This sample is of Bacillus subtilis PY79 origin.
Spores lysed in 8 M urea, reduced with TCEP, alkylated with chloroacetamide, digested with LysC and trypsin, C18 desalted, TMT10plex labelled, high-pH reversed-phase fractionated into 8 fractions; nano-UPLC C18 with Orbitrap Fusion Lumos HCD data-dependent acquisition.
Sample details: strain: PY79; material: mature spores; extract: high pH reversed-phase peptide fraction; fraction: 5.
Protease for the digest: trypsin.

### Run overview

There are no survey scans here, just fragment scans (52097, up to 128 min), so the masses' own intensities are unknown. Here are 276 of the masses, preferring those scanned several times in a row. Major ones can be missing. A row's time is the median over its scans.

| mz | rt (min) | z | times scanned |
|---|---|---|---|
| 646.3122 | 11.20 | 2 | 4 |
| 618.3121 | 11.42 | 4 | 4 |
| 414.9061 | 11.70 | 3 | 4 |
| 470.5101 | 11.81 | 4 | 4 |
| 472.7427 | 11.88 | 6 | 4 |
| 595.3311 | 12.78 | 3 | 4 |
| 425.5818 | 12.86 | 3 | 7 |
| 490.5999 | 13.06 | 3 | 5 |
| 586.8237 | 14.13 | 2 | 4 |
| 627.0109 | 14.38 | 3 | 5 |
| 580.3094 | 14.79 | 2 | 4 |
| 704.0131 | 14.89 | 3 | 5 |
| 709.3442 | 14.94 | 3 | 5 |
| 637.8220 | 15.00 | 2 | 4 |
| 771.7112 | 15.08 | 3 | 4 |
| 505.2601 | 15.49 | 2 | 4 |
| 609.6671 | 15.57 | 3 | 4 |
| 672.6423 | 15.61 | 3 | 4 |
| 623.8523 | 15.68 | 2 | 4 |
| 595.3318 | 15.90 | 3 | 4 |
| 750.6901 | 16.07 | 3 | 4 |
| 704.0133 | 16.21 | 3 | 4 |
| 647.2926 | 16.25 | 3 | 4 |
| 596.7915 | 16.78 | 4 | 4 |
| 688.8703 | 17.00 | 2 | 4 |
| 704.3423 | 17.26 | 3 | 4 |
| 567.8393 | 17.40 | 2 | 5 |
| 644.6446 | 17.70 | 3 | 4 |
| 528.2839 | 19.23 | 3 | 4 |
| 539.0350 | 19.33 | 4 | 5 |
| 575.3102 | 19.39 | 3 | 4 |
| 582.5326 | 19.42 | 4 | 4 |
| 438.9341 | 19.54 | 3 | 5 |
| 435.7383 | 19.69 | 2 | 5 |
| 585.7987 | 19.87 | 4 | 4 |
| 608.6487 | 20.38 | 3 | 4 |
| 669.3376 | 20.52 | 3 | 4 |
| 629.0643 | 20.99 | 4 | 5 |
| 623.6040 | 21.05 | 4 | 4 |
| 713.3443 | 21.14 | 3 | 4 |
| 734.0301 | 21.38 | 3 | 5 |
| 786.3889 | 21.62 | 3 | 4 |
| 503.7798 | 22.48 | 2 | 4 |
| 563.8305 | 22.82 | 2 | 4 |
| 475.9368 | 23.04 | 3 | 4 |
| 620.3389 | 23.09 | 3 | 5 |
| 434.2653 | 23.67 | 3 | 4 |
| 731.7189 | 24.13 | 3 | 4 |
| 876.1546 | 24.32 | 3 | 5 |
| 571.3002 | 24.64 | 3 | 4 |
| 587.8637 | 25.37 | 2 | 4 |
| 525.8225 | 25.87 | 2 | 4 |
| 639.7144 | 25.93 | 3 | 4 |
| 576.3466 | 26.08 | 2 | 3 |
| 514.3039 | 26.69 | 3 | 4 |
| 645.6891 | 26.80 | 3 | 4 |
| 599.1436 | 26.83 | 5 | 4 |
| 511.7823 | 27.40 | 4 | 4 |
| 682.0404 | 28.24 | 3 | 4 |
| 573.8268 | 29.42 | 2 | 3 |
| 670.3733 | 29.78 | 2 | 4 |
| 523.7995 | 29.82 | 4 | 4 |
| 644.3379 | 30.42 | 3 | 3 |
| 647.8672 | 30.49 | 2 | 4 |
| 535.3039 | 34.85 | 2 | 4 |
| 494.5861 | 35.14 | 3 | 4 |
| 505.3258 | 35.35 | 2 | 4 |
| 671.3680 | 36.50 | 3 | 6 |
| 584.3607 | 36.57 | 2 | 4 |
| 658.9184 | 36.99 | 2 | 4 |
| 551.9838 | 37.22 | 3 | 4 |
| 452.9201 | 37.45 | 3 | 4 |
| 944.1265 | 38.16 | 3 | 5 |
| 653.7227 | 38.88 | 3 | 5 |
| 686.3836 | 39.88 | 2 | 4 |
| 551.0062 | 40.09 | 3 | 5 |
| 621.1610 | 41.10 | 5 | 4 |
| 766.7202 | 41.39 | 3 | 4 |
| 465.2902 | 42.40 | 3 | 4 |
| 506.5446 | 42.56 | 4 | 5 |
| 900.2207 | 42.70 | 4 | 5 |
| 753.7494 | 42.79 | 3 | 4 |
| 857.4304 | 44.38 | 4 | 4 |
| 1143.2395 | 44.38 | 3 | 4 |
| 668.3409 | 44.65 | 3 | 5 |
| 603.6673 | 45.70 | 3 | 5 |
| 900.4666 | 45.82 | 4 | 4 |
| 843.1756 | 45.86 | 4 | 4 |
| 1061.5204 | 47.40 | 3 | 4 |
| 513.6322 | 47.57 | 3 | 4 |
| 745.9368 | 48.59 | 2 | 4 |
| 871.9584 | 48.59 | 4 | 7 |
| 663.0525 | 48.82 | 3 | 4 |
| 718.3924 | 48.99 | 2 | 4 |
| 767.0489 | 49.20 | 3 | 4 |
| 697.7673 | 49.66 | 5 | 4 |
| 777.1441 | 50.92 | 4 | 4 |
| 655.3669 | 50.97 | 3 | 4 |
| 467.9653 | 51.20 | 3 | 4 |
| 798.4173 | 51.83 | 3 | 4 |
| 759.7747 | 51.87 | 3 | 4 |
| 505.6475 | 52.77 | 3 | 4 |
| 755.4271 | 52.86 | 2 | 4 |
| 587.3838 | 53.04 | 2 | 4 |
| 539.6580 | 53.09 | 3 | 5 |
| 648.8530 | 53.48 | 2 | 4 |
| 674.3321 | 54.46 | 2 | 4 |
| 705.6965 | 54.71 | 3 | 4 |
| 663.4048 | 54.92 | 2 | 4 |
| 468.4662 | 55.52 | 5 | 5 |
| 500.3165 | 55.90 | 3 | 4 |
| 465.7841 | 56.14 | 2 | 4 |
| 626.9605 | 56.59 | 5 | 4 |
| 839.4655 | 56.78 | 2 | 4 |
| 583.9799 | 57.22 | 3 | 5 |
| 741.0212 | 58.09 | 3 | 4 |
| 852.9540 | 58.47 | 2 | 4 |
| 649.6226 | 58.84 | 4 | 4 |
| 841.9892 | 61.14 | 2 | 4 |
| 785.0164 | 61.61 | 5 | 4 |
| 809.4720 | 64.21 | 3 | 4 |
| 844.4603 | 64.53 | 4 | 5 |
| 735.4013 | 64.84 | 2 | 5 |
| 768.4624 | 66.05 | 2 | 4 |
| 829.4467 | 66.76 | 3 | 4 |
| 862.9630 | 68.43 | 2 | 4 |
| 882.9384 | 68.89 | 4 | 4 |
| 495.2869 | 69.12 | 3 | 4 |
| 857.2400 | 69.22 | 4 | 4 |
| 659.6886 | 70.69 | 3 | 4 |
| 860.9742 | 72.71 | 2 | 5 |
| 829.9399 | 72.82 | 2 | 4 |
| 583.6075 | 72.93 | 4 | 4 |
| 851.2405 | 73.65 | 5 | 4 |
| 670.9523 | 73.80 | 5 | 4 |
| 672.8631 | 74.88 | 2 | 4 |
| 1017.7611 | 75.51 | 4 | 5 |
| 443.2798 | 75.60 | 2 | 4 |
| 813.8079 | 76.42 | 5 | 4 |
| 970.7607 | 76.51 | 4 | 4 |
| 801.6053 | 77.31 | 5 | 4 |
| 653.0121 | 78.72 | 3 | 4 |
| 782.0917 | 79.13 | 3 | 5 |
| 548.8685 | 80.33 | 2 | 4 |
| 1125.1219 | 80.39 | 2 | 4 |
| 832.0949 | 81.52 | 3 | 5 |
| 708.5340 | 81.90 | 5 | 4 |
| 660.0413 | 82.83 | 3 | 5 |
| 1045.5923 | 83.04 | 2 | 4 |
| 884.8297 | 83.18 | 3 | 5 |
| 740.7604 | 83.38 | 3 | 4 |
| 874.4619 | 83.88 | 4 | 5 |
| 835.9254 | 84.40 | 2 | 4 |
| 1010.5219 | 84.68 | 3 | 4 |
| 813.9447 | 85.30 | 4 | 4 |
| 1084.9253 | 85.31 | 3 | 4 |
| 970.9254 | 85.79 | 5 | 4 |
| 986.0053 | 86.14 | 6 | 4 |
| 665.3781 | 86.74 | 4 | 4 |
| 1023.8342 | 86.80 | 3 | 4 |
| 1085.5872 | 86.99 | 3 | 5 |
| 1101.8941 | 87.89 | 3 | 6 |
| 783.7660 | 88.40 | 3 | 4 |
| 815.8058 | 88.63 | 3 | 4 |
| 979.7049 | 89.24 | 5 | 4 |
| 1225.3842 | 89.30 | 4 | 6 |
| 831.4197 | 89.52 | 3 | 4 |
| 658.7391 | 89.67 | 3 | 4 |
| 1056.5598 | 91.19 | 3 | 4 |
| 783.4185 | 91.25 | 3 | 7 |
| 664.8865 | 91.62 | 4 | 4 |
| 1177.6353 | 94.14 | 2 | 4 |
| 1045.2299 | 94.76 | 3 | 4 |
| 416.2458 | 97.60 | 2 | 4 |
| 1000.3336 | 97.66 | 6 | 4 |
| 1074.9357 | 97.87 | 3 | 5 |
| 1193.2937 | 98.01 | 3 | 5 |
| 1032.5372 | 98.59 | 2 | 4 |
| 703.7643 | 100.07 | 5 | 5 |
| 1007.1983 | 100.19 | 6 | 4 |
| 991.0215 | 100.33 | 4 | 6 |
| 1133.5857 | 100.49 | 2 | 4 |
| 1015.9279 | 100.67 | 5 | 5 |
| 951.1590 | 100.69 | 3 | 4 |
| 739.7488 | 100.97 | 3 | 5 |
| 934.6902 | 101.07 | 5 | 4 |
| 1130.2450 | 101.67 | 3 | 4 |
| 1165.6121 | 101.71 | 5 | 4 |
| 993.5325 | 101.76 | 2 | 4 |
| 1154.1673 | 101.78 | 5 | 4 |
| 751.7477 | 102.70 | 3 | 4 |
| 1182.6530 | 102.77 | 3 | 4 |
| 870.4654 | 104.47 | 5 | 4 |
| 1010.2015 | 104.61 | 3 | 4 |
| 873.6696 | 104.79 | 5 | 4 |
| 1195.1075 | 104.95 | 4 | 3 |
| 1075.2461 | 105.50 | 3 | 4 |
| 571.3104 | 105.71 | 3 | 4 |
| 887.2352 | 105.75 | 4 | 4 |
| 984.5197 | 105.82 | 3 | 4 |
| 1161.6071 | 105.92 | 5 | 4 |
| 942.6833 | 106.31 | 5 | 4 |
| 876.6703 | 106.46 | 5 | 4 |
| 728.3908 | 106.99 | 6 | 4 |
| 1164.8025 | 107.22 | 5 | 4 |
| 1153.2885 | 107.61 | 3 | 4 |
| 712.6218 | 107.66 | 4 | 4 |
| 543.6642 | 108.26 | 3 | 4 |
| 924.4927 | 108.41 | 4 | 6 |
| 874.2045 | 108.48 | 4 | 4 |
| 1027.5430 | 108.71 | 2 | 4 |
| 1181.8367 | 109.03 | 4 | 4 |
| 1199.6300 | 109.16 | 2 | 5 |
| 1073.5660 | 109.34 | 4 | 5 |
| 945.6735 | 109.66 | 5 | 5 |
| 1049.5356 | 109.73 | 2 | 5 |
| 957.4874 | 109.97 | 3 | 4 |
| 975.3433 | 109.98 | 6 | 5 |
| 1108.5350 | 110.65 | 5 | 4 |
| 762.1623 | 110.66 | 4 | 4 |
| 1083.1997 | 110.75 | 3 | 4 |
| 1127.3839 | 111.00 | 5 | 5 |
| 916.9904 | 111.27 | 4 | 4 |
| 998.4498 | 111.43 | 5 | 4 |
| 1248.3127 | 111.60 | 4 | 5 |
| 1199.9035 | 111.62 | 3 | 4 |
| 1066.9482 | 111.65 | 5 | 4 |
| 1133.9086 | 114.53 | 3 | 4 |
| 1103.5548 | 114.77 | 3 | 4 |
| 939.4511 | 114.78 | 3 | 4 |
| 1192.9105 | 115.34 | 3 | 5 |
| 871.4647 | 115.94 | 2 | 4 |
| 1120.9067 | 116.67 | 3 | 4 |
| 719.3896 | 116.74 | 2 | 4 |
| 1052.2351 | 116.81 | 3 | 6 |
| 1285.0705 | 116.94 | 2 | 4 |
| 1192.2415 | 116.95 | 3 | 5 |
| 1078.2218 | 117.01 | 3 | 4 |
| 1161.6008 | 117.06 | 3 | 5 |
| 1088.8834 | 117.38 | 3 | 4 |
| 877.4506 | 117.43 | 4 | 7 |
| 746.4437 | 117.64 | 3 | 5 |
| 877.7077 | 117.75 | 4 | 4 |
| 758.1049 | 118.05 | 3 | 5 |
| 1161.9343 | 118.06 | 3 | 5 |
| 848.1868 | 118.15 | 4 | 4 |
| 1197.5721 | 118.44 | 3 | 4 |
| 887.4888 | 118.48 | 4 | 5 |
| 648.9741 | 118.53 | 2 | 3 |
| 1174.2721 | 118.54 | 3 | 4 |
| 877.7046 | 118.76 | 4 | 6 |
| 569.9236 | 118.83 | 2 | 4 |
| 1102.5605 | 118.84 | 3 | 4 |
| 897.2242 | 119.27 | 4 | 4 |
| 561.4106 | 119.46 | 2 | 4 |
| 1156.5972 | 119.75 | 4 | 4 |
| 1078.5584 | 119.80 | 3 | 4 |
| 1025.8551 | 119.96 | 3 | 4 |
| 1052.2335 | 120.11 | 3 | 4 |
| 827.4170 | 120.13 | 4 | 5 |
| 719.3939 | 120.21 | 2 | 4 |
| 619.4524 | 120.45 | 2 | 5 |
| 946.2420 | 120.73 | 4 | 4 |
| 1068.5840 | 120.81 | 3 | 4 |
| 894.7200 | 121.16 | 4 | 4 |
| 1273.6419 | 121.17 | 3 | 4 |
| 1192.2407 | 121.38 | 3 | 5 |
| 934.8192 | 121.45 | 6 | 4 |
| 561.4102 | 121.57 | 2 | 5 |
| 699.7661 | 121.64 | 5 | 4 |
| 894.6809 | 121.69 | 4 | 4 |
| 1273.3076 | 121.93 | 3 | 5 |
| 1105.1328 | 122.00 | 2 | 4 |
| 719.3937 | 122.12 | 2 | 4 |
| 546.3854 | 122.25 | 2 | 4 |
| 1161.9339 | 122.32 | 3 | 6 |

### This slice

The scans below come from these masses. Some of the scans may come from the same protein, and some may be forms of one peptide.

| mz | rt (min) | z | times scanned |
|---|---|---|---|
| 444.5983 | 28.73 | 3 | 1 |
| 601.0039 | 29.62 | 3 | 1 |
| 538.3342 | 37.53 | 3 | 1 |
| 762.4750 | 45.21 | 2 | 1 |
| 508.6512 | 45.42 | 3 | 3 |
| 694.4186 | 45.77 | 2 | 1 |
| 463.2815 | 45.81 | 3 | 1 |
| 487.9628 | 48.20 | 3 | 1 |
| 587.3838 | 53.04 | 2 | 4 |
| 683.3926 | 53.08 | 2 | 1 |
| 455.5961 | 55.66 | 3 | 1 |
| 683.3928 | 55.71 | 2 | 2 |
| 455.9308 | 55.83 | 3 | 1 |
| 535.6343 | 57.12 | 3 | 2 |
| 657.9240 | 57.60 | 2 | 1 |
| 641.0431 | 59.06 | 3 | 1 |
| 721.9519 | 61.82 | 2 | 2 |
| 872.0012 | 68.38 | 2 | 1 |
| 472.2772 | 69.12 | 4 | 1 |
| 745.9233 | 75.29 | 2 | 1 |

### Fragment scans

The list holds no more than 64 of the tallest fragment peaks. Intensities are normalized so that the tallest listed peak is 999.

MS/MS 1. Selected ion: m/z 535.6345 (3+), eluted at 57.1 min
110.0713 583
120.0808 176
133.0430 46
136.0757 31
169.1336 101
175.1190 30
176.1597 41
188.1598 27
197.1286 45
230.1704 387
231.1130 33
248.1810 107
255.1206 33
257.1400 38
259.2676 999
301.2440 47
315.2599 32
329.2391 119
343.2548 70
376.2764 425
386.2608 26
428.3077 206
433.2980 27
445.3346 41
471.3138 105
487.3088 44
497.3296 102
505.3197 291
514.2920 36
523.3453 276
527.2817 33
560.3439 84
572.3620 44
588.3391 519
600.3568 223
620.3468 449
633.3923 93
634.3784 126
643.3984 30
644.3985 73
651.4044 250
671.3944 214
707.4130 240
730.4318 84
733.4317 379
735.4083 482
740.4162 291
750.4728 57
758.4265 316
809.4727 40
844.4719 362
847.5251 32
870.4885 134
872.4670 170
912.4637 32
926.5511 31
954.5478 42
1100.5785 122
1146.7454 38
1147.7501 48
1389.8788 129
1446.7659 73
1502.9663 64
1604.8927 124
Matched peaks:
m/z 110.0713: imm(H)
m/z 120.0808: imm(F)
m/z 133.0430: imm(C(cam))
m/z 230.1704: cleaved tag
m/z 301.2440: a1
m/z 329.2391: b1
m/z 376.2764: y1
m/z 428.3077: b2
m/z 487.3088: y2-H2O
m/z 505.3197: y2
m/z 560.3439: a3
m/z 588.3391: b3
m/z 620.3468: y3
m/z 707.4130: a4
m/z 733.4317: y4
m/z 735.4083: b4
m/z 844.4719: a5
m/z 870.4885: y5
m/z 872.4670: b5
m/z 1100.5785: b7
m/z 1604.8927: precursor
Candidate peptides: {"[+229.1629]-VVC[+57.0215]FHLDEK[+229.1629]": 0.99}

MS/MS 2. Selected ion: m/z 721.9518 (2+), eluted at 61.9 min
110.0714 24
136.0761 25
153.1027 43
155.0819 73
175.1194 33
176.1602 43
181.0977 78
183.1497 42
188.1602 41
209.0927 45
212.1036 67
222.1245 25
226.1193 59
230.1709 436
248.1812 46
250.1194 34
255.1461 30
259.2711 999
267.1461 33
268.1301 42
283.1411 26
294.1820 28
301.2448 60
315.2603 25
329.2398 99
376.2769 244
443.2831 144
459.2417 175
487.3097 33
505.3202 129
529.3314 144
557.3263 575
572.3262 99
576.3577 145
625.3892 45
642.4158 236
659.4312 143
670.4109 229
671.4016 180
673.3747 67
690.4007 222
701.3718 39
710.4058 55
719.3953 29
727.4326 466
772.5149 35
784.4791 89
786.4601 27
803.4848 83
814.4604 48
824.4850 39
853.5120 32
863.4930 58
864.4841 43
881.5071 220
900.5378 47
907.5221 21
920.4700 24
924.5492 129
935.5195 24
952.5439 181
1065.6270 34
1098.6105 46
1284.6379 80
Matched peaks:
m/z 230.1709: cleaved tag
m/z 376.2769: y1
m/z 459.2417: b3
m/z 572.3262: b4
m/z 659.4312: y4
m/z 671.4016: b5
m/z 772.5149: y5
m/z 784.4791: b6
Candidate peptides: {"[+229.1629]-GGDIVLPSVK[+229.1629]": 0.90}

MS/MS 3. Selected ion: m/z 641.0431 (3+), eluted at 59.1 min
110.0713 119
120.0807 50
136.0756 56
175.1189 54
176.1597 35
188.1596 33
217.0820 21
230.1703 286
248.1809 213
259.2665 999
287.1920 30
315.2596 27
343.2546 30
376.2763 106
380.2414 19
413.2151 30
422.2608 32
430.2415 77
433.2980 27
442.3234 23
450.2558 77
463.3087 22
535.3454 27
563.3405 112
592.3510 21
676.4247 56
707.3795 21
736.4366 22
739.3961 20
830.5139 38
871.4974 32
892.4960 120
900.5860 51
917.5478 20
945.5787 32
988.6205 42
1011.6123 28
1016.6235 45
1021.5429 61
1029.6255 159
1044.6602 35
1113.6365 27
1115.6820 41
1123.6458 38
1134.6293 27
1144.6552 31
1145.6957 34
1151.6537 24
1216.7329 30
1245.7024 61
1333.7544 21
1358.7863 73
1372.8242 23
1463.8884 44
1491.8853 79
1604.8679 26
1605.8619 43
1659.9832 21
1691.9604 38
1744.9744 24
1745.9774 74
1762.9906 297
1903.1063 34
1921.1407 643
Matched peaks:
m/z 136.0756: imm(Y)
m/z 175.1189: y1
m/z 230.1703: cleaved tag
m/z 287.1920: b1
m/z 413.2151: y4-NH3
m/z 422.2608: a2
m/z 430.2415: y4
m/z 450.2558: b2
m/z 535.3454: a3
m/z 563.3405: b3
m/z 676.4247: b4
m/z 736.4366: y11++
m/z 892.4960: b6
m/z 900.5860: y6
m/z 1011.6123: y7-H2O
m/z 1021.5429: b7
m/z 1029.6255: y7
m/z 1134.6293: b8
m/z 1144.6552: y8
m/z 1245.7024: y9
m/z 1358.7863: y10
m/z 1463.8884: a9
m/z 1491.8853: b9
m/z 1659.9832: b11
Candidate peptides: {"[+229.1629]-GYILTDELK[+229.1629]PASR": 0.99}

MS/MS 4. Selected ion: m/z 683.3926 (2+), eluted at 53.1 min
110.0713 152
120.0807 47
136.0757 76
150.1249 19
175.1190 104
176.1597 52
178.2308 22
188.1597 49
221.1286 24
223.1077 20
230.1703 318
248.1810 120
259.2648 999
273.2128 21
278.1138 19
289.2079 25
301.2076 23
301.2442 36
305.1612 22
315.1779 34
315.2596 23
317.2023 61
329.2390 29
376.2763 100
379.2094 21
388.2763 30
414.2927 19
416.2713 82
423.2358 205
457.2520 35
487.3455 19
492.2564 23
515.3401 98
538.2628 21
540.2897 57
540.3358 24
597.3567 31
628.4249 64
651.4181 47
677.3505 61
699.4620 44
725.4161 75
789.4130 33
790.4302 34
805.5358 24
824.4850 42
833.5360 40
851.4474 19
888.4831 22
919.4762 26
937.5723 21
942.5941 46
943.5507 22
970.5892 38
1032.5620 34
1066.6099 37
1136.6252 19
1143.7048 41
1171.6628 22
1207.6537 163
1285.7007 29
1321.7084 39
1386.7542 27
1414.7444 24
Matched peaks:
m/z 120.0807: imm(F)
m/z 175.1190: y1
m/z 230.1703: cleaved tag
m/z 289.2079: a1
m/z 305.1612: y2-NH3
m/z 317.2023: b1
m/z 388.2763: a2
m/z 416.2713: b2
m/z 423.2358: y3
m/z 487.3455: a3
m/z 515.3401: b3
m/z 538.2628: y4
m/z 628.4249: b4
m/z 699.4620: b5
Candidate peptides: {"[+229.1629]-SVVLAAGDTFR via the M+1 peak": 0.99}

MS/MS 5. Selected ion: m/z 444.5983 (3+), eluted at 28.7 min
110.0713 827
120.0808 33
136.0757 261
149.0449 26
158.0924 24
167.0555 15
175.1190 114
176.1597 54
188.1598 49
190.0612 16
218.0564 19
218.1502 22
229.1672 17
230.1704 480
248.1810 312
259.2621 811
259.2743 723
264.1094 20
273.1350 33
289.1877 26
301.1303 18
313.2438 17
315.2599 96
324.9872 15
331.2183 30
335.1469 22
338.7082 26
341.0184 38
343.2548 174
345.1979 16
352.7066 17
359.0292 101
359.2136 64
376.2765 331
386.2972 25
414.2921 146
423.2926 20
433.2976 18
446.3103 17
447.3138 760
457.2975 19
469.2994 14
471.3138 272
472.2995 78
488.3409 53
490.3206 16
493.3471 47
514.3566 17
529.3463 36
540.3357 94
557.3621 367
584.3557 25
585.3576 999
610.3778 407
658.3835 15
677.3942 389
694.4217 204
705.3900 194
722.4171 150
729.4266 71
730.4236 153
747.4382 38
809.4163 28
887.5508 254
Matched peaks:
m/z 110.0713: imm(H)
m/z 136.0757: imm(Y)
m/z 230.1704: cleaved tag
m/z 273.1350: int HY-CO
m/z 301.1303: int HY
m/z 315.2599: a1
m/z 343.2548: b1
m/z 352.7066: b5-H2O++
m/z 376.2765: y1
m/z 386.2972: a2
m/z 414.2921: b2
m/z 447.3138: y2
m/z 471.3138: b3
m/z 557.3621: a4
m/z 585.3576: b4
m/z 610.3778: y3
m/z 694.4217: a5
m/z 705.3900: b5-NH3
m/z 722.4171: b5
m/z 729.4266: y4-H2O
m/z 747.4382: y4
Candidate peptides: {"[+229.1629]-LAGNHYAK[+229.1629]": 0.99}

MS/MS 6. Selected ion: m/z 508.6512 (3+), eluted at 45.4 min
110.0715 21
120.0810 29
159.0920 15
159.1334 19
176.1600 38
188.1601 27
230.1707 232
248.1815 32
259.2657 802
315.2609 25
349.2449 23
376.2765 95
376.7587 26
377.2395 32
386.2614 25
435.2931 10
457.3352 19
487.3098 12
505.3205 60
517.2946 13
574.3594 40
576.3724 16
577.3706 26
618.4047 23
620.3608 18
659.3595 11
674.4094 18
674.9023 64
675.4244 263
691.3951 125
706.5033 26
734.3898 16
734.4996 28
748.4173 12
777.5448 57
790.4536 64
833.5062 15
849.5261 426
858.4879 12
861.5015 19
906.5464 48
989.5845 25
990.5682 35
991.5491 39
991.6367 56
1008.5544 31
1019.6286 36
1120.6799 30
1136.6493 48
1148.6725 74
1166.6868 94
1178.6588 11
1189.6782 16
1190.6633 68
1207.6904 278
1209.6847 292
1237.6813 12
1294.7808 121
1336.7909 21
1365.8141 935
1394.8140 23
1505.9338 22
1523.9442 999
Matched peaks:
m/z 120.0810: imm(F)
m/z 230.1707: cleaved tag
m/z 349.2449: a1
m/z 376.2765: y1
m/z 377.2395: b1
m/z 487.3098: y2-H2O
m/z 505.3205: y2
m/z 574.3594: y6++
m/z 618.4047: y3
m/z 675.4244: y4
m/z 706.5033: a2
m/z 734.4996: b2
m/z 790.4536: y5
m/z 849.5261: b3
m/z 906.5464: b4
m/z 991.6367: a5
m/z 1019.6286: b5
m/z 1120.6799: a6
m/z 1148.6725: b6
m/z 1523.9442: precursor
Candidate peptides: {"[+229.1629]-FK[+229.1629]DGLEK[+229.1629]": 0.99}

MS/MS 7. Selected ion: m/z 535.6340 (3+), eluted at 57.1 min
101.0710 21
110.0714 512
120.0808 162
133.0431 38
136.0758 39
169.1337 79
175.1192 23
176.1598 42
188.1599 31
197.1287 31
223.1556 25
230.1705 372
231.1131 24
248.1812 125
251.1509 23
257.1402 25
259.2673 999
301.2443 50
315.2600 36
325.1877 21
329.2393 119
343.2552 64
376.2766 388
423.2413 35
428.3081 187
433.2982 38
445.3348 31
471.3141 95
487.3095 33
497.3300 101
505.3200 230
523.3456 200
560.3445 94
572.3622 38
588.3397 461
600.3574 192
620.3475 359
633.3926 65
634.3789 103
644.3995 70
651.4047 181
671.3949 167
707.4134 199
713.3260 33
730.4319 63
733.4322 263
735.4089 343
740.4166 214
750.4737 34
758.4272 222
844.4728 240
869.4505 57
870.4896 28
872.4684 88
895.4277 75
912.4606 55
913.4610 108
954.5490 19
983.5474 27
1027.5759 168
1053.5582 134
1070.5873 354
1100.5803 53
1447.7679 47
The same precursor as scan 1 and at about the same time. Shared peaks include that scan's b4, b5, b7, y1, y2, y3, y4 and y5.
Matched peaks:
m/z 110.0714: imm(H)
m/z 120.0808: imm(F)
m/z 133.0431: imm(C(cam))
m/z 230.1705: cleaved tag
m/z 301.2443: a1
m/z 329.2393: b1
m/z 376.2766: y1
m/z 428.3081: b2
m/z 487.3095: y2-H2O
m/z 505.3200: y2
m/z 560.3445: a3
m/z 588.3397: b3
m/z 620.3475: y3
m/z 707.4134: a4
m/z 733.4322: y4
m/z 735.4089: b4
m/z 844.4728: a5
m/z 870.4896: y5
m/z 872.4684: b5
m/z 1100.5803: b7
Candidate peptides: {"[+229.1629]-VVC[+57.0215]FHLDEK[+229.1629]": 0.99}

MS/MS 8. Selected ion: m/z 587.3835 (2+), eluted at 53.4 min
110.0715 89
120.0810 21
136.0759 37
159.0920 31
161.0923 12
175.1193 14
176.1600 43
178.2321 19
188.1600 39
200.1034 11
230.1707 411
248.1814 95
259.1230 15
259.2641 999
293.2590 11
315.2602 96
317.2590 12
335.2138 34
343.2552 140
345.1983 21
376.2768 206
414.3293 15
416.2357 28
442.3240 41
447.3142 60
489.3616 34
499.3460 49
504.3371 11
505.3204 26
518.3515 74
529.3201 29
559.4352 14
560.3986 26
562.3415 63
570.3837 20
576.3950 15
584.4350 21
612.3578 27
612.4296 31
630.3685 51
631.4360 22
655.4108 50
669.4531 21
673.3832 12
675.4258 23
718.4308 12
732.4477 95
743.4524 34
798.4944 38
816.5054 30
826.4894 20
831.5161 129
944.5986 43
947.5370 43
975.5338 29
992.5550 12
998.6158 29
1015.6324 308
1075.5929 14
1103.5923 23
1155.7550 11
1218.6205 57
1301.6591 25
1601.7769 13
Matched peaks:
m/z 230.1707: cleaved tag
m/z 315.2602: a1
m/z 343.2552: b1
m/z 376.2768: y1
m/z 414.3293: a2
m/z 442.3240: b2
m/z 499.3460: b3
m/z 505.3204: y2
m/z 562.3415: y3
m/z 584.4350: a4
m/z 612.4296: b4
m/z 669.4531: b5
m/z 675.4258: y4
m/z 732.4477: y5
m/z 798.4944: b6
m/z 831.5161: y6
Candidate peptides: {"[+229.1629]-LVGLGEK[+229.1629]": 0.99}
Likely also present: [+229.1629]-DAITLM[+15.9949]TLHAAK[+229.1629], 3+, precursor 587.01. Ions: b2 416.2357, y2 447.3142, y3 518.3515, b3 529.3201, b4 630.3685, y4 655.4108, b5 743.4524

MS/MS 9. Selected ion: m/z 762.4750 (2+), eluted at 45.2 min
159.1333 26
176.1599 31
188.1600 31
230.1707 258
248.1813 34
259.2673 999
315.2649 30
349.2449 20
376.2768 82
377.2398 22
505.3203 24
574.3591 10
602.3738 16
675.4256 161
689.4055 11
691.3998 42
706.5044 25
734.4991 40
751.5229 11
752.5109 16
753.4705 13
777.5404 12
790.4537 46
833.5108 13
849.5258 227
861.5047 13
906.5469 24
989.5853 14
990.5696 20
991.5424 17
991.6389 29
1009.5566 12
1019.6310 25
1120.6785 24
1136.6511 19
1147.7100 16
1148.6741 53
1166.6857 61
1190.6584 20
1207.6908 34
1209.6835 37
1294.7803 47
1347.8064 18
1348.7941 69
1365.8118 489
Same neutral mass as scan 6, at another charge and at about the same time. The peaks in common include scan 6's b4, b5, b6, y1, y2, y4, y5 and y6++.
Matched peaks:
m/z 230.1707: cleaved tag
m/z 349.2449: a1
m/z 376.2768: y1
m/z 377.2398: b1
m/z 505.3203: y2
m/z 574.3591: y6++
m/z 675.4256: y4
m/z 706.5044: a2
m/z 734.4991: b2
m/z 753.4705: precursor-H2O++
m/z 790.4537: y5
m/z 849.5258: b3
m/z 906.5469: b4
m/z 991.6389: a5
m/z 1019.6310: b5
m/z 1120.6785: a6
m/z 1147.7100: y6
m/z 1148.6741: b6
Candidate peptides: {"[+229.1629]-FK[+229.1629]DGLEK[+229.1629]": 0.99}

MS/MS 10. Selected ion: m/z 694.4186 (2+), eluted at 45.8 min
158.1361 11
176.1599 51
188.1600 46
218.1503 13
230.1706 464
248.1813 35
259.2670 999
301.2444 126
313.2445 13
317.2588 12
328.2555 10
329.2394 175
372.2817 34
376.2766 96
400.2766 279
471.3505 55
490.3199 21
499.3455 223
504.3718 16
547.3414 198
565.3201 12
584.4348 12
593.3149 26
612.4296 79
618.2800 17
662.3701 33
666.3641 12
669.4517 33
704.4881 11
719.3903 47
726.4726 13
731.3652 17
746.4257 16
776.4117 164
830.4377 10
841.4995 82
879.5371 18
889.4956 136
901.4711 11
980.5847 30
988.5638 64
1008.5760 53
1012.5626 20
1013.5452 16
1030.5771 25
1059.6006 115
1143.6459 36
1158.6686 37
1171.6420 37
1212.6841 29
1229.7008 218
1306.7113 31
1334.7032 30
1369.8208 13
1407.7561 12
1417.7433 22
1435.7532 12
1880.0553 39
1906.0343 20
Matched peaks:
m/z 230.1706: cleaved tag
m/z 301.2444: a1
m/z 329.2394: b1
m/z 372.2817: a2
m/z 376.2766: y1
m/z 400.2766: b2
m/z 471.3505: a3
m/z 490.3199: y2
m/z 499.3455: b3
m/z 547.3414: y3
m/z 584.4348: a4
m/z 612.4296: b4
m/z 662.3701: y4
m/z 669.4517: b5
m/z 719.3903: y5
m/z 726.4726: b6
m/z 776.4117: y6
m/z 841.4995: b7
m/z 889.4956: y7
m/z 988.5638: y8
m/z 1012.5626: b9
m/z 1059.6006: y9
Candidate peptides: {"[+229.1629]-VAVLGGDGNK[+229.1629]": 0.99}

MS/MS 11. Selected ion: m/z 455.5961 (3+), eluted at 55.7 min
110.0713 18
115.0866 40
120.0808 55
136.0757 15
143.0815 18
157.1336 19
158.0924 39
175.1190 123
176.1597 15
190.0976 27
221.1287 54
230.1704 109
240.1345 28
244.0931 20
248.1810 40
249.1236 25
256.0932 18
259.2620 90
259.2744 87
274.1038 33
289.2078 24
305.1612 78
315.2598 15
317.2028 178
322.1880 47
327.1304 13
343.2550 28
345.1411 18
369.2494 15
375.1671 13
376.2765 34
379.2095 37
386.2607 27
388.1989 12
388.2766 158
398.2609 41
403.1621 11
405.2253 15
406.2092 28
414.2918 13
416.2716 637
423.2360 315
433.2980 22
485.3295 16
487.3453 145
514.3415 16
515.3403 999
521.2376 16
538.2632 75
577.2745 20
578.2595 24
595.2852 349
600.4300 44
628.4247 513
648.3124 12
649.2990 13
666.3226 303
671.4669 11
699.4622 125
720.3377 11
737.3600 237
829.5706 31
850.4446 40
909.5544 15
Matched peaks:
m/z 115.0866: int AA-CO
m/z 120.0808: imm(F)
m/z 143.0815: int AA
m/z 158.0924: y1-NH3
m/z 175.1190: y1
m/z 221.1287: int TF-CO
m/z 230.1704: cleaved tag
m/z 244.0931: int AGD
m/z 249.1236: int TF
m/z 256.0932: int GDT-H2O
m/z 274.1038: int GDT
m/z 289.2078: a1
m/z 305.1612: y2-NH3
m/z 317.2028: b1
m/z 322.1880: y2
m/z 345.1411: int AGDT
m/z 388.2766: a2
m/z 398.2609: b2-H2O
m/z 405.2253: y3-H2O
m/z 406.2092: y3-NH3
m/z 416.2716: b2
m/z 423.2360: y3
m/z 487.3453: a3
m/z 515.3403: b3
m/z 521.2376: y4-NH3
m/z 538.2632: y4
m/z 577.2745: y5-H2O
m/z 578.2595: y5-NH3
m/z 595.2852: y5
m/z 600.4300: a4
m/z 628.4247: b4
m/z 648.3124: y6-H2O
m/z 649.2990: y6-NH3
m/z 666.3226: y6
m/z 671.4669: a5
m/z 699.4622: b5
m/z 720.3377: y7-NH3
m/z 737.3600: y7
m/z 850.4446: y8
Candidate peptides: {"[+229.1629]-SVVLAAGDTFR": 0.99}

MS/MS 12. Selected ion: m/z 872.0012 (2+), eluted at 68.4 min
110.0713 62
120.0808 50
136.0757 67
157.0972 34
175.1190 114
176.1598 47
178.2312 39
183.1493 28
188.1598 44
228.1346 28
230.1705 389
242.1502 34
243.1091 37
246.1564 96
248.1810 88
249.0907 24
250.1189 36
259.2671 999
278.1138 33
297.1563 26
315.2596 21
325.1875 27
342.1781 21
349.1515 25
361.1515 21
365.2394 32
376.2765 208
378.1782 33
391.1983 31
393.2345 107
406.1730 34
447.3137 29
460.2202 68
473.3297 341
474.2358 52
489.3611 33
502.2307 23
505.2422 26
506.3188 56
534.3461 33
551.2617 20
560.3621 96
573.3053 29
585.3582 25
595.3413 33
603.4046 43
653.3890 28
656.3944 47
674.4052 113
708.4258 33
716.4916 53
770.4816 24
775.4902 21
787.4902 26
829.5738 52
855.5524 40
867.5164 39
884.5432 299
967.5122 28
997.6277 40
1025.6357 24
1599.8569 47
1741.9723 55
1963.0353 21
Matched peaks:
m/z 120.0808: imm(F)
m/z 136.0757: imm(Y)
m/z 230.1705: cleaved tag
m/z 365.2394: a1
m/z 376.2765: y1
m/z 393.2345: b1
m/z 447.3137: y2
m/z 506.3188: b2
m/z 534.3461: y3
m/z 653.3890: b3
m/z 775.4902: y5
m/z 967.5122: b6
Candidate peptides: {"[+229.1629]-YIFQADQLSAK[+229.1629] via the M+1 peak": 0.85, "another sequence or form": 0.15}

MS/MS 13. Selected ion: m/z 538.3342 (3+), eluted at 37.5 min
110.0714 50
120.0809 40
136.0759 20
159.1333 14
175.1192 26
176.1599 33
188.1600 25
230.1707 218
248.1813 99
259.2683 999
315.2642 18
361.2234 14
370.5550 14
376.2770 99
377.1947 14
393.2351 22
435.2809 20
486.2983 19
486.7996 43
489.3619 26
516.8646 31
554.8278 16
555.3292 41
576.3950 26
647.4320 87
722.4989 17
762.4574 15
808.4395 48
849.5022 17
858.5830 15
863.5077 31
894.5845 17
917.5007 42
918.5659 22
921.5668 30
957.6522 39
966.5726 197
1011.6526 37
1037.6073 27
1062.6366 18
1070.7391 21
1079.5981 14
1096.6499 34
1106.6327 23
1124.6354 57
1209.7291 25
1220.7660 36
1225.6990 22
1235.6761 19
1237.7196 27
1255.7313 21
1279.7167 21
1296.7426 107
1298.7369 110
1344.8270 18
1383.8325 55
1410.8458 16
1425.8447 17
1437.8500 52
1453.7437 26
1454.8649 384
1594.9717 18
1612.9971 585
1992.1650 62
Matched peaks:
m/z 136.0759: imm(Y)
m/z 230.1707: cleaved tag
m/z 376.2770: y1
m/z 393.2351: b1
m/z 489.3619: y2
m/z 576.3950: y3
m/z 647.4320: y4
m/z 722.4989: a2
m/z 762.4574: y5
m/z 863.5077: y6
m/z 966.5726: b4
m/z 1037.6073: b5
m/z 1096.6499: a6
m/z 1106.6327: b6-H2O
m/z 1124.6354: b6
m/z 1209.7291: a7
m/z 1220.7660: y7
m/z 1237.7196: b7
m/z 1612.9971: precursor
Candidate peptides: {"[+229.1629]-YK[+229.1629]TDASLK[+229.1629]": 0.99}

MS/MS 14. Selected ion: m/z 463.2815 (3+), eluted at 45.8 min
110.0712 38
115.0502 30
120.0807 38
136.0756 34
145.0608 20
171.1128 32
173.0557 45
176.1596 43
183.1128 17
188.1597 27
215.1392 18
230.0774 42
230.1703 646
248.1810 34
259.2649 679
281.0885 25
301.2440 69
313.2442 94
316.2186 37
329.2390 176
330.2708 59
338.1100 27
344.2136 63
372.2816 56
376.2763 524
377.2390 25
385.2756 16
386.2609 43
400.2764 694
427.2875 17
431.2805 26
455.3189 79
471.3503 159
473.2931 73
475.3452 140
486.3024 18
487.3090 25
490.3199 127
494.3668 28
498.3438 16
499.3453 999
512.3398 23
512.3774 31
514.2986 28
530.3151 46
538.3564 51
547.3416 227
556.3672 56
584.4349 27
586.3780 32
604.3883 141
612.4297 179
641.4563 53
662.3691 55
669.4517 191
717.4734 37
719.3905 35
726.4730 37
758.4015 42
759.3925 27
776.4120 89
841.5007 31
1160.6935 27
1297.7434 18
The same neutral mass as scan 10, at another charge and at about the same time. Shared peaks include that scan's b6, b7, y1, y2, y3, y4, y5 and y6.
Matched peaks:
m/z 115.0502: int GG
m/z 145.0608: int GD-CO
m/z 171.1128: int AV
m/z 173.0557: int GD
m/z 230.0774: int GGD
m/z 230.1703: cleaved tag
m/z 301.2440: a1
m/z 329.2390: b1
m/z 372.2816: a2
m/z 376.2763: y1
m/z 400.2764: b2
m/z 471.3503: a3
m/z 473.2931: y2-NH3
m/z 490.3199: y2
m/z 499.3453: b3
m/z 530.3151: y3-NH3
m/z 547.3416: y3
m/z 584.4349: a4
m/z 612.4297: b4
m/z 641.4563: a5
m/z 662.3691: y4
m/z 669.4517: b5
m/z 719.3905: y5
m/z 726.4730: b6
m/z 758.4015: y6-H2O
m/z 759.3925: y6-NH3
m/z 776.4120: y6
m/z 841.5007: b7
Candidate peptides: {"[+229.1629]-VAVLGGDGNK[+229.1629]": 0.99}

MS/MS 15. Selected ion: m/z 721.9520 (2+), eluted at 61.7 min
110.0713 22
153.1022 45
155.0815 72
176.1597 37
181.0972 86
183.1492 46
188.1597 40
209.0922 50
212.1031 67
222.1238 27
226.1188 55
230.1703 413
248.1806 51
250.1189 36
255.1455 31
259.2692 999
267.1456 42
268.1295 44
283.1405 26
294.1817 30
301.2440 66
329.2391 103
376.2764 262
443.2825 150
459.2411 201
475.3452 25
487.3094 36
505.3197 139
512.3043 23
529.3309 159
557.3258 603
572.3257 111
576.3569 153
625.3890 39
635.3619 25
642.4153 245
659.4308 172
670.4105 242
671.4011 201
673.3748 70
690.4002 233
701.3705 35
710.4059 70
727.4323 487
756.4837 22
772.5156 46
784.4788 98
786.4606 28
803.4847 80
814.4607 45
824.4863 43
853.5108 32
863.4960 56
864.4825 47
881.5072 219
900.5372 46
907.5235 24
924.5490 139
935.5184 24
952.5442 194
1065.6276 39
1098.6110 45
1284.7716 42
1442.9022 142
Same precursor as scan 2 and at about the same time. The peaks in common include that scan's b3, b4, b5, b6, y1, y4 and y5.
Matched peaks:
m/z 230.1703: cleaved tag
m/z 376.2764: y1
m/z 459.2411: b3
m/z 475.3452: y2
m/z 572.3257: b4
m/z 659.4308: y4
m/z 671.4011: b5
m/z 756.4837: a6
m/z 772.5156: y5
m/z 784.4788: b6
m/z 1442.9022: precursor
Candidate peptides: {"[+229.1629]-GGDIVLPSVK[+229.1629]": 0.90}

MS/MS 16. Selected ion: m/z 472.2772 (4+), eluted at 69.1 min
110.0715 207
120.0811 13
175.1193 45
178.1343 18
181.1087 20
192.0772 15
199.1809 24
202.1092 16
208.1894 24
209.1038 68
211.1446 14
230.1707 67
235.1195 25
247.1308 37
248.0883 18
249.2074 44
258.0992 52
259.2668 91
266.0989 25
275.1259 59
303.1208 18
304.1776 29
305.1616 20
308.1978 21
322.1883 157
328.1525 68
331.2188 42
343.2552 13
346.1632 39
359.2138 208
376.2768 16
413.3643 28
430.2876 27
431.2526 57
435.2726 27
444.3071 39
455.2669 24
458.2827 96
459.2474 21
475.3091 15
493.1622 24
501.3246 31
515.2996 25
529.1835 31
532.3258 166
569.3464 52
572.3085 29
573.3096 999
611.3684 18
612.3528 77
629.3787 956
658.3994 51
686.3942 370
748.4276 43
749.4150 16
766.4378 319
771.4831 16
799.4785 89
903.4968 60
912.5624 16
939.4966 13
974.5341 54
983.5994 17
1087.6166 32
Matched peaks:
m/z 110.0715: imm(H)
m/z 120.0811: imm(F)
m/z 175.1193: y1
m/z 181.1087: int AH-CO
m/z 209.1038: int AH
m/z 211.1446: int PI
m/z 230.1707: cleaved tag
m/z 235.1195: int HP
m/z 247.1308: int HH-CO
m/z 275.1259: int HH
m/z 304.1776: y2-H2O
m/z 305.1616: y2-NH3
m/z 308.1978: int PPI
m/z 322.1883: y2
m/z 331.2188: a1
m/z 346.1632: int AHH
m/z 359.2138: b1
m/z 430.2876: a2
m/z 435.2726: y3
m/z 455.2669: int PPIF
m/z 458.2827: b2
m/z 459.2474: int IAHH
m/z 515.2996: y4-NH3
m/z 532.3258: y4
m/z 573.3096: b3
m/z 612.3528: y5-NH3
m/z 629.3787: y5
m/z 658.3994: a4
m/z 686.3942: b4
m/z 749.4150: y6-NH3
m/z 766.4378: y6
m/z 771.4831: a5
m/z 799.4785: b5
m/z 903.4968: y7
m/z 912.5624: b6
m/z 974.5341: y8
m/z 983.5994: b7
m/z 1087.6166: y9
Candidate peptides: {"[+229.1629]-EVDLIIAHHPPIFR": 0.99}

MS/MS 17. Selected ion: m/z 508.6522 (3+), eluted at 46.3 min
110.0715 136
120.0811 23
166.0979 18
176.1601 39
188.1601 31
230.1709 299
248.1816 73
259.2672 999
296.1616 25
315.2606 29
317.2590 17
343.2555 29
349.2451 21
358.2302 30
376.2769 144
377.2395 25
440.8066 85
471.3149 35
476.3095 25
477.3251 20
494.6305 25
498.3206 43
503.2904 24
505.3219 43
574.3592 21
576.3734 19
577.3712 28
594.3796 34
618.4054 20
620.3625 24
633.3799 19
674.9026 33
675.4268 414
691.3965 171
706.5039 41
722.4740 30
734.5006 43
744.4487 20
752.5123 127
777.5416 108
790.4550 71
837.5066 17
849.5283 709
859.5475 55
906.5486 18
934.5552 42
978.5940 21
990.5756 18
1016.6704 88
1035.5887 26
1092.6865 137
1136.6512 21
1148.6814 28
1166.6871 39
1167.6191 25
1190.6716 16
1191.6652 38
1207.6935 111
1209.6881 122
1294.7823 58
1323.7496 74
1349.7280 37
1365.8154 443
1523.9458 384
Same neutral mass as scan 9, at another charge. The peaks in common include scan 9's b3, b4, b6, y1, y2, y4, y5 and y6++.
Matched peaks:
m/z 120.0811: imm(F)
m/z 230.1709: cleaved tag
m/z 349.2451: a1
m/z 376.2769: y1
m/z 377.2395: b1
m/z 505.3219: y2
m/z 574.3592: y6++
m/z 618.4054: y3
m/z 675.4268: y4
m/z 706.5039: a2
m/z 734.5006: b2
m/z 790.4550: y5
m/z 849.5283: b3
m/z 906.5486: b4
m/z 1148.6814: b6
m/z 1523.9458: precursor
Candidate peptides: {"[+229.1629]-FK[+229.1629]DGLEK[+229.1629]": 0.99}

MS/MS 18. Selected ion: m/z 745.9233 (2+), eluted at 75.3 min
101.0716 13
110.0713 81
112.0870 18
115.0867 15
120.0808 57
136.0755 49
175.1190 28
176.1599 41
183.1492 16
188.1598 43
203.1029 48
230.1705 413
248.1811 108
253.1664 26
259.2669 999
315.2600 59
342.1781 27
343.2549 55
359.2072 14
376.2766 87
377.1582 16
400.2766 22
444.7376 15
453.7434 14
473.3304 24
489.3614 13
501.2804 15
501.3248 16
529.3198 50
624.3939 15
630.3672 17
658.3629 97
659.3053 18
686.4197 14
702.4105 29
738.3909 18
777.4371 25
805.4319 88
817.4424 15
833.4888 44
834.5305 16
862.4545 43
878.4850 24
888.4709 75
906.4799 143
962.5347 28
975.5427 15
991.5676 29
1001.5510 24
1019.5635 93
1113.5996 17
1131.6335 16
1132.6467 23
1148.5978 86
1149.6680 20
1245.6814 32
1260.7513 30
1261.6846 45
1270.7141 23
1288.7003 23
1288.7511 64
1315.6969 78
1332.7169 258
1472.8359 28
Matched peaks:
m/z 112.0870: imm(R-NH3)
m/z 120.0808: imm(F)
m/z 203.1029: y2
m/z 230.1705: cleaved tag
m/z 315.2600: a1
m/z 342.1781: y3-NH3
m/z 343.2549: b1
m/z 359.2072: y3
m/z 400.2766: b2
m/z 501.3248: a3
m/z 529.3198: b3
m/z 630.3672: a4
m/z 658.3629: b4
m/z 686.4197: y6
m/z 777.4371: a5
m/z 805.4319: b5
m/z 833.4888: y7
m/z 878.4850: a6
m/z 888.4709: b6-H2O
m/z 906.4799: b6
m/z 962.5347: y8
m/z 991.5676: a7
m/z 1001.5510: b7-H2O
m/z 1019.5635: b7
m/z 1132.6467: b8
m/z 1148.5978: y10
m/z 1260.7513: a9
m/z 1288.7511: b9
Candidate peptides: {"[+229.1629]-LGEEFTLIRPS": 0.99}

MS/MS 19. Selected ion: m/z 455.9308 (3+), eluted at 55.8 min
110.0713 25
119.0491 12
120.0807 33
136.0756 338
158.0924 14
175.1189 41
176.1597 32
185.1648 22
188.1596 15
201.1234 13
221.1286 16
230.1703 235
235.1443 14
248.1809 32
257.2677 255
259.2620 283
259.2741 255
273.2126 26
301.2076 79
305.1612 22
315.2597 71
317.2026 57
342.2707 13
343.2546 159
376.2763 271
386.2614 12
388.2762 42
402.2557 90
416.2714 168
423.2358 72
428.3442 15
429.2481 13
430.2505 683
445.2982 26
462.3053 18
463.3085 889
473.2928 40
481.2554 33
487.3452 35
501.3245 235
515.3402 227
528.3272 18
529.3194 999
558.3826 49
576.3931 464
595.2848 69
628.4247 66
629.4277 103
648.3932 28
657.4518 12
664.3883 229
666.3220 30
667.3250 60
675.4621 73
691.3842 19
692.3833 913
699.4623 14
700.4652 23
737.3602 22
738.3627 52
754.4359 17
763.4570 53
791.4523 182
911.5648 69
Matched peaks:
m/z 120.0807: imm(F)
m/z 158.0924: y1-NH3
m/z 175.1189: y1
m/z 230.1703: cleaved tag
m/z 305.1612: y2-NH3
m/z 317.2026: b1
m/z 388.2762: a2
m/z 416.2714: b2
m/z 423.2358: y3
m/z 487.3452: a3
m/z 515.3402: b3
m/z 595.2848: y5
m/z 628.4247: b4
m/z 629.4277: b4 isotope
m/z 666.3220: y6
m/z 667.3250: y6 isotope
m/z 699.4623: b5
m/z 700.4652: b5 isotope
m/z 737.3602: y7
m/z 738.3627: y7 isotope
Candidate peptides: {"[+229.1629]-SVVLAAGDTFR via the M+1 peak": 0.90}

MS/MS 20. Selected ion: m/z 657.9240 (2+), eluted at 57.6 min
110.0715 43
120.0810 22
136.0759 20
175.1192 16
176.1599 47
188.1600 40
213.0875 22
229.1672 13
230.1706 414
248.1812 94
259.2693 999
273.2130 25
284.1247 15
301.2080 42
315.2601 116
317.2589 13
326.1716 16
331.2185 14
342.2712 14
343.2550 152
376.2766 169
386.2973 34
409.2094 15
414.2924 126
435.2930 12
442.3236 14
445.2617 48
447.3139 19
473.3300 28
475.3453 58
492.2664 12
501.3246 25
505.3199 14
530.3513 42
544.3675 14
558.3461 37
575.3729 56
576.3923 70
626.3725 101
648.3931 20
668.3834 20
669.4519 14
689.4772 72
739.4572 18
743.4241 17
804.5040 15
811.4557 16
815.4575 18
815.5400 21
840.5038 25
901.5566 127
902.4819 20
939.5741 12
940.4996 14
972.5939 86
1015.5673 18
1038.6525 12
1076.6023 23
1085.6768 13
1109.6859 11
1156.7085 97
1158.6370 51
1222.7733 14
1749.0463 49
Matched peaks:
m/z 230.1706: cleaved tag
m/z 315.2601: a1
m/z 343.2550: b1
m/z 376.2766: y1
m/z 442.3236: b2
m/z 473.3300: y2
m/z 544.3675: y3
m/z 939.5741: b7
m/z 972.5939: y7
Candidate peptides: {"[+229.1629]-IVISEAPK[+229.1629]": 0.50, "another sequence or form": 0.50}
Likely also present: [+229.1629]-ALSFYEK[+229.1629], 2+, precursor 658.39. Ions: b2 414.2924, b3 501.3246, y2 505.3199, b4 648.3931, y3 668.3834, b5 811.4557, y4 815.4575, y5 902.4819, b6 940.4996, y6 1015.5673

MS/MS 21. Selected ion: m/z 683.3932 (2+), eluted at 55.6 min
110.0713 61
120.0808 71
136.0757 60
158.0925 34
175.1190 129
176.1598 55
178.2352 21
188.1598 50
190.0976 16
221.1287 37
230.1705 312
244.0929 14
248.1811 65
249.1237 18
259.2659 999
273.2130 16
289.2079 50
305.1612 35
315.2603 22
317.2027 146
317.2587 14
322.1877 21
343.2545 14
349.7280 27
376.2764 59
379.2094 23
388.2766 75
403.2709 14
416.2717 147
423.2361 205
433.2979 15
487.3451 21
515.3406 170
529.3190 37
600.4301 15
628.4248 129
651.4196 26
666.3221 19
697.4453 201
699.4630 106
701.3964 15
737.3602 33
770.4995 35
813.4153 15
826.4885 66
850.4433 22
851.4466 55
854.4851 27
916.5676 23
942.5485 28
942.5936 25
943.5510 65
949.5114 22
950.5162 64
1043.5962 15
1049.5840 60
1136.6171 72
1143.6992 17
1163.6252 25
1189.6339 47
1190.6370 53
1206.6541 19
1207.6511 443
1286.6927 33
Matched peaks:
m/z 120.0808: imm(F)
m/z 158.0925: y1-NH3
m/z 175.1190: y1
m/z 230.1705: cleaved tag
m/z 244.0929: int AGD
m/z 289.2079: a1
m/z 305.1612: y2-NH3
m/z 317.2027: b1
m/z 322.1877: y2
m/z 388.2766: a2
m/z 416.2717: b2
m/z 423.2361: y3
m/z 487.3451: a3
m/z 515.3406: b3
m/z 600.4301: a4
m/z 628.4248: b4
m/z 666.3221: y6
m/z 699.4630: b5
m/z 737.3602: y7
m/z 770.4995: b6
m/z 850.4433: y8
m/z 851.4466: y8 isotope
m/z 942.5485: b8
m/z 943.5510: b8 isotope
m/z 949.5114: y9
m/z 950.5162: y9 isotope
m/z 1043.5962: b9
Candidate peptides: {"[+229.1629]-SVVLAAGDTFR via the M+1 peak": 0.99}

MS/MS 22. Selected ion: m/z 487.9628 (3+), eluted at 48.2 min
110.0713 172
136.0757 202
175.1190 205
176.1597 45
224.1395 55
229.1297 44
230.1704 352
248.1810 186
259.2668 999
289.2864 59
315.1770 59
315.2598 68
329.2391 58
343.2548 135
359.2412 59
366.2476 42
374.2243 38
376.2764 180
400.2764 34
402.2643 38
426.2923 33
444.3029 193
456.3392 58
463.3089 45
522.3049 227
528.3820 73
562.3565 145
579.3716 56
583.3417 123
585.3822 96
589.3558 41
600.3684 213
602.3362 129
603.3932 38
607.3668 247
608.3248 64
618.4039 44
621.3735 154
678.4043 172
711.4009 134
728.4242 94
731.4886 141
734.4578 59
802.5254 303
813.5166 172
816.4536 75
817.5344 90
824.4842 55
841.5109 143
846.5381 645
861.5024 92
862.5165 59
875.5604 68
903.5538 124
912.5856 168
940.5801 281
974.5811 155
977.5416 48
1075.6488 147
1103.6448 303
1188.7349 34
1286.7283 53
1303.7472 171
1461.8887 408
Matched peaks:
m/z 136.0757: imm(Y)
m/z 175.1190: y1
m/z 229.1297: y2-NH3
m/z 230.1704: cleaved tag
m/z 329.2391: b1
m/z 359.2412: y3
m/z 522.3049: y4
m/z 583.3417: b3-NH3
m/z 600.3684: b3
m/z 621.3735: y5
m/z 711.4009: b4-NH3
m/z 728.4242: b4
m/z 734.4578: y6
m/z 813.5166: a5
m/z 824.4842: b5-NH3
m/z 841.5109: b5
m/z 862.5165: y7
m/z 912.5856: a6
m/z 940.5801: b6
m/z 977.5416: y8
m/z 1075.6488: a7
m/z 1103.6448: b7
Candidate peptides: {"[+229.1629]-VRDQLVYLAR": 0.99}

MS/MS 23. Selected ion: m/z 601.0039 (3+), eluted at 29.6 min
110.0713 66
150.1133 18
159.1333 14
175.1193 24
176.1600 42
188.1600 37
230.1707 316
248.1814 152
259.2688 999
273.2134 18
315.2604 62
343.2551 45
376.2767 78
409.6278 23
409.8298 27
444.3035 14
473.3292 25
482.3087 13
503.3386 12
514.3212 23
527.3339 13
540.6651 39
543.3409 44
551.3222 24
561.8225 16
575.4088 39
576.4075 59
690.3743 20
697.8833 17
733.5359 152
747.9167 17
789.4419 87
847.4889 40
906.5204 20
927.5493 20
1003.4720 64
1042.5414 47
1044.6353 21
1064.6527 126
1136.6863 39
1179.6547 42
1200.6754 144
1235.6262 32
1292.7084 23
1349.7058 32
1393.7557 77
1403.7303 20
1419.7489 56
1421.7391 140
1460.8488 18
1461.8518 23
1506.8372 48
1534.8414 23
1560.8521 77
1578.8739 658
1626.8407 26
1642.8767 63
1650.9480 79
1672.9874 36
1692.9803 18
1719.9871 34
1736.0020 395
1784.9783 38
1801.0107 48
Matched peaks:
m/z 230.1707: cleaved tag
m/z 315.2604: a1
m/z 343.2551: b1
m/z 376.2767: y1
m/z 444.3035: b2
m/z 503.3386: a3
m/z 561.8225: y5++
m/z 733.5359: y2
m/z 1003.4720: b7-CH4SO
m/z 1292.7084: y7-CH4SO
m/z 1393.7557: y8-CH4SO
Candidate peptides: {"[+229.1629]-LTSM[+15.9949]C[+57.0215]NDK[+229.1629]K[+229.1629] via the M+1 peak": 0.70, "another sequence or form": 0.30}

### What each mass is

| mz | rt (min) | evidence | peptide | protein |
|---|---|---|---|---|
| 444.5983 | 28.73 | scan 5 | [+229.1629]-LAGNHYAK[+229.1629] | ywrF |
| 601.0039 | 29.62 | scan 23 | [+229.1629]-LTSM[+15.9949]C[+57.0215]NDK[+229.1629]K[+229.1629] via the M+1 peak (uncertain) | yqfO, if the peptide is right |
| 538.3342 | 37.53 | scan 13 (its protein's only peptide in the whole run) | [+229.1629]-YK[+229.1629]TDASLK[+229.1629] | yraN (rests on one peptide) |
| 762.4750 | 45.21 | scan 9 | [+229.1629]-FK[+229.1629]DGLEK[+229.1629] | ftsY |
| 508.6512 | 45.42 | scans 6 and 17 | [+229.1629]-FK[+229.1629]DGLEK[+229.1629] | ftsY |
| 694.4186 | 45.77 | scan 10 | [+229.1629]-VAVLGGDGNK[+229.1629] | yqfO |
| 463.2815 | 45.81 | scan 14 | [+229.1629]-VAVLGGDGNK[+229.1629] | yqfO |
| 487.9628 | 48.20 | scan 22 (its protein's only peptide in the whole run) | [+229.1629]-VRDQLVYLAR | yhaQ (rests on one peptide) |
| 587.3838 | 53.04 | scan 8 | [+229.1629]-LVGLGEK[+229.1629] | ftsY |
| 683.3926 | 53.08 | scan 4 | [+229.1629]-SVVLAAGDTFR via the M+1 peak | ftsY |
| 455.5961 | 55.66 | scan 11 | [+229.1629]-SVVLAAGDTFR | ftsY |
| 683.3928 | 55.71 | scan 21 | [+229.1629]-SVVLAAGDTFR via the M+1 peak | ftsY |
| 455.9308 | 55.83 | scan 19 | [+229.1629]-SVVLAAGDTFR via the M+1 peak | ftsY |
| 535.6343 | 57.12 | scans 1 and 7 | [+229.1629]-VVC[+57.0215]FHLDEK[+229.1629] | ywrF |
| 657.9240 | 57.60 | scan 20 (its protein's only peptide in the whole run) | [+229.1629]-IVISEAPK[+229.1629] (uncertain) | exuM, if the peptide is right (rests on one peptide) |
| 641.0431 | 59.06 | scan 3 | [+229.1629]-GYILTDELK[+229.1629]PASR | ywrF |
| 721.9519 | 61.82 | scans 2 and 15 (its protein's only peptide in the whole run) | [+229.1629]-GGDIVLPSVK[+229.1629] | ykuP (rests on one peptide) |
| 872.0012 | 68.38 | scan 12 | [+229.1629]-YIFQADQLSAK[+229.1629] via the M+1 peak | ywrF |
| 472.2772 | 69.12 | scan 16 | [+229.1629]-EVDLIIAHHPPIFR | yqfO |
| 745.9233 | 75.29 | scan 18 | [+229.1629]-LGEEFTLIRPS | ywrF |

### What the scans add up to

- Scans 1, 3, 5, 7, 12 and 18: 5 peptides of Uncharacterized protein YwrF (ywrF, O05220). These scans cover residues 2-12, 159-167 and 174-205 of its 205 residues.
- Scans 4, 6, 8, 9, 11, 17, 19 and 21: 3 peptides of Signal recognition particle receptor FtsY (ftsY, P51835). These scans cover residues 22-28, 150-160 and 297-303 of its 329 residues.
- Scans 10, 14 and 16: 2 peptides of GTP cyclohydrolase 1 type 2 homolog (yqfO, P54472). These scans cover residues 61-74 and 286-295 of its 373 residues. Scan 23 may belong here too.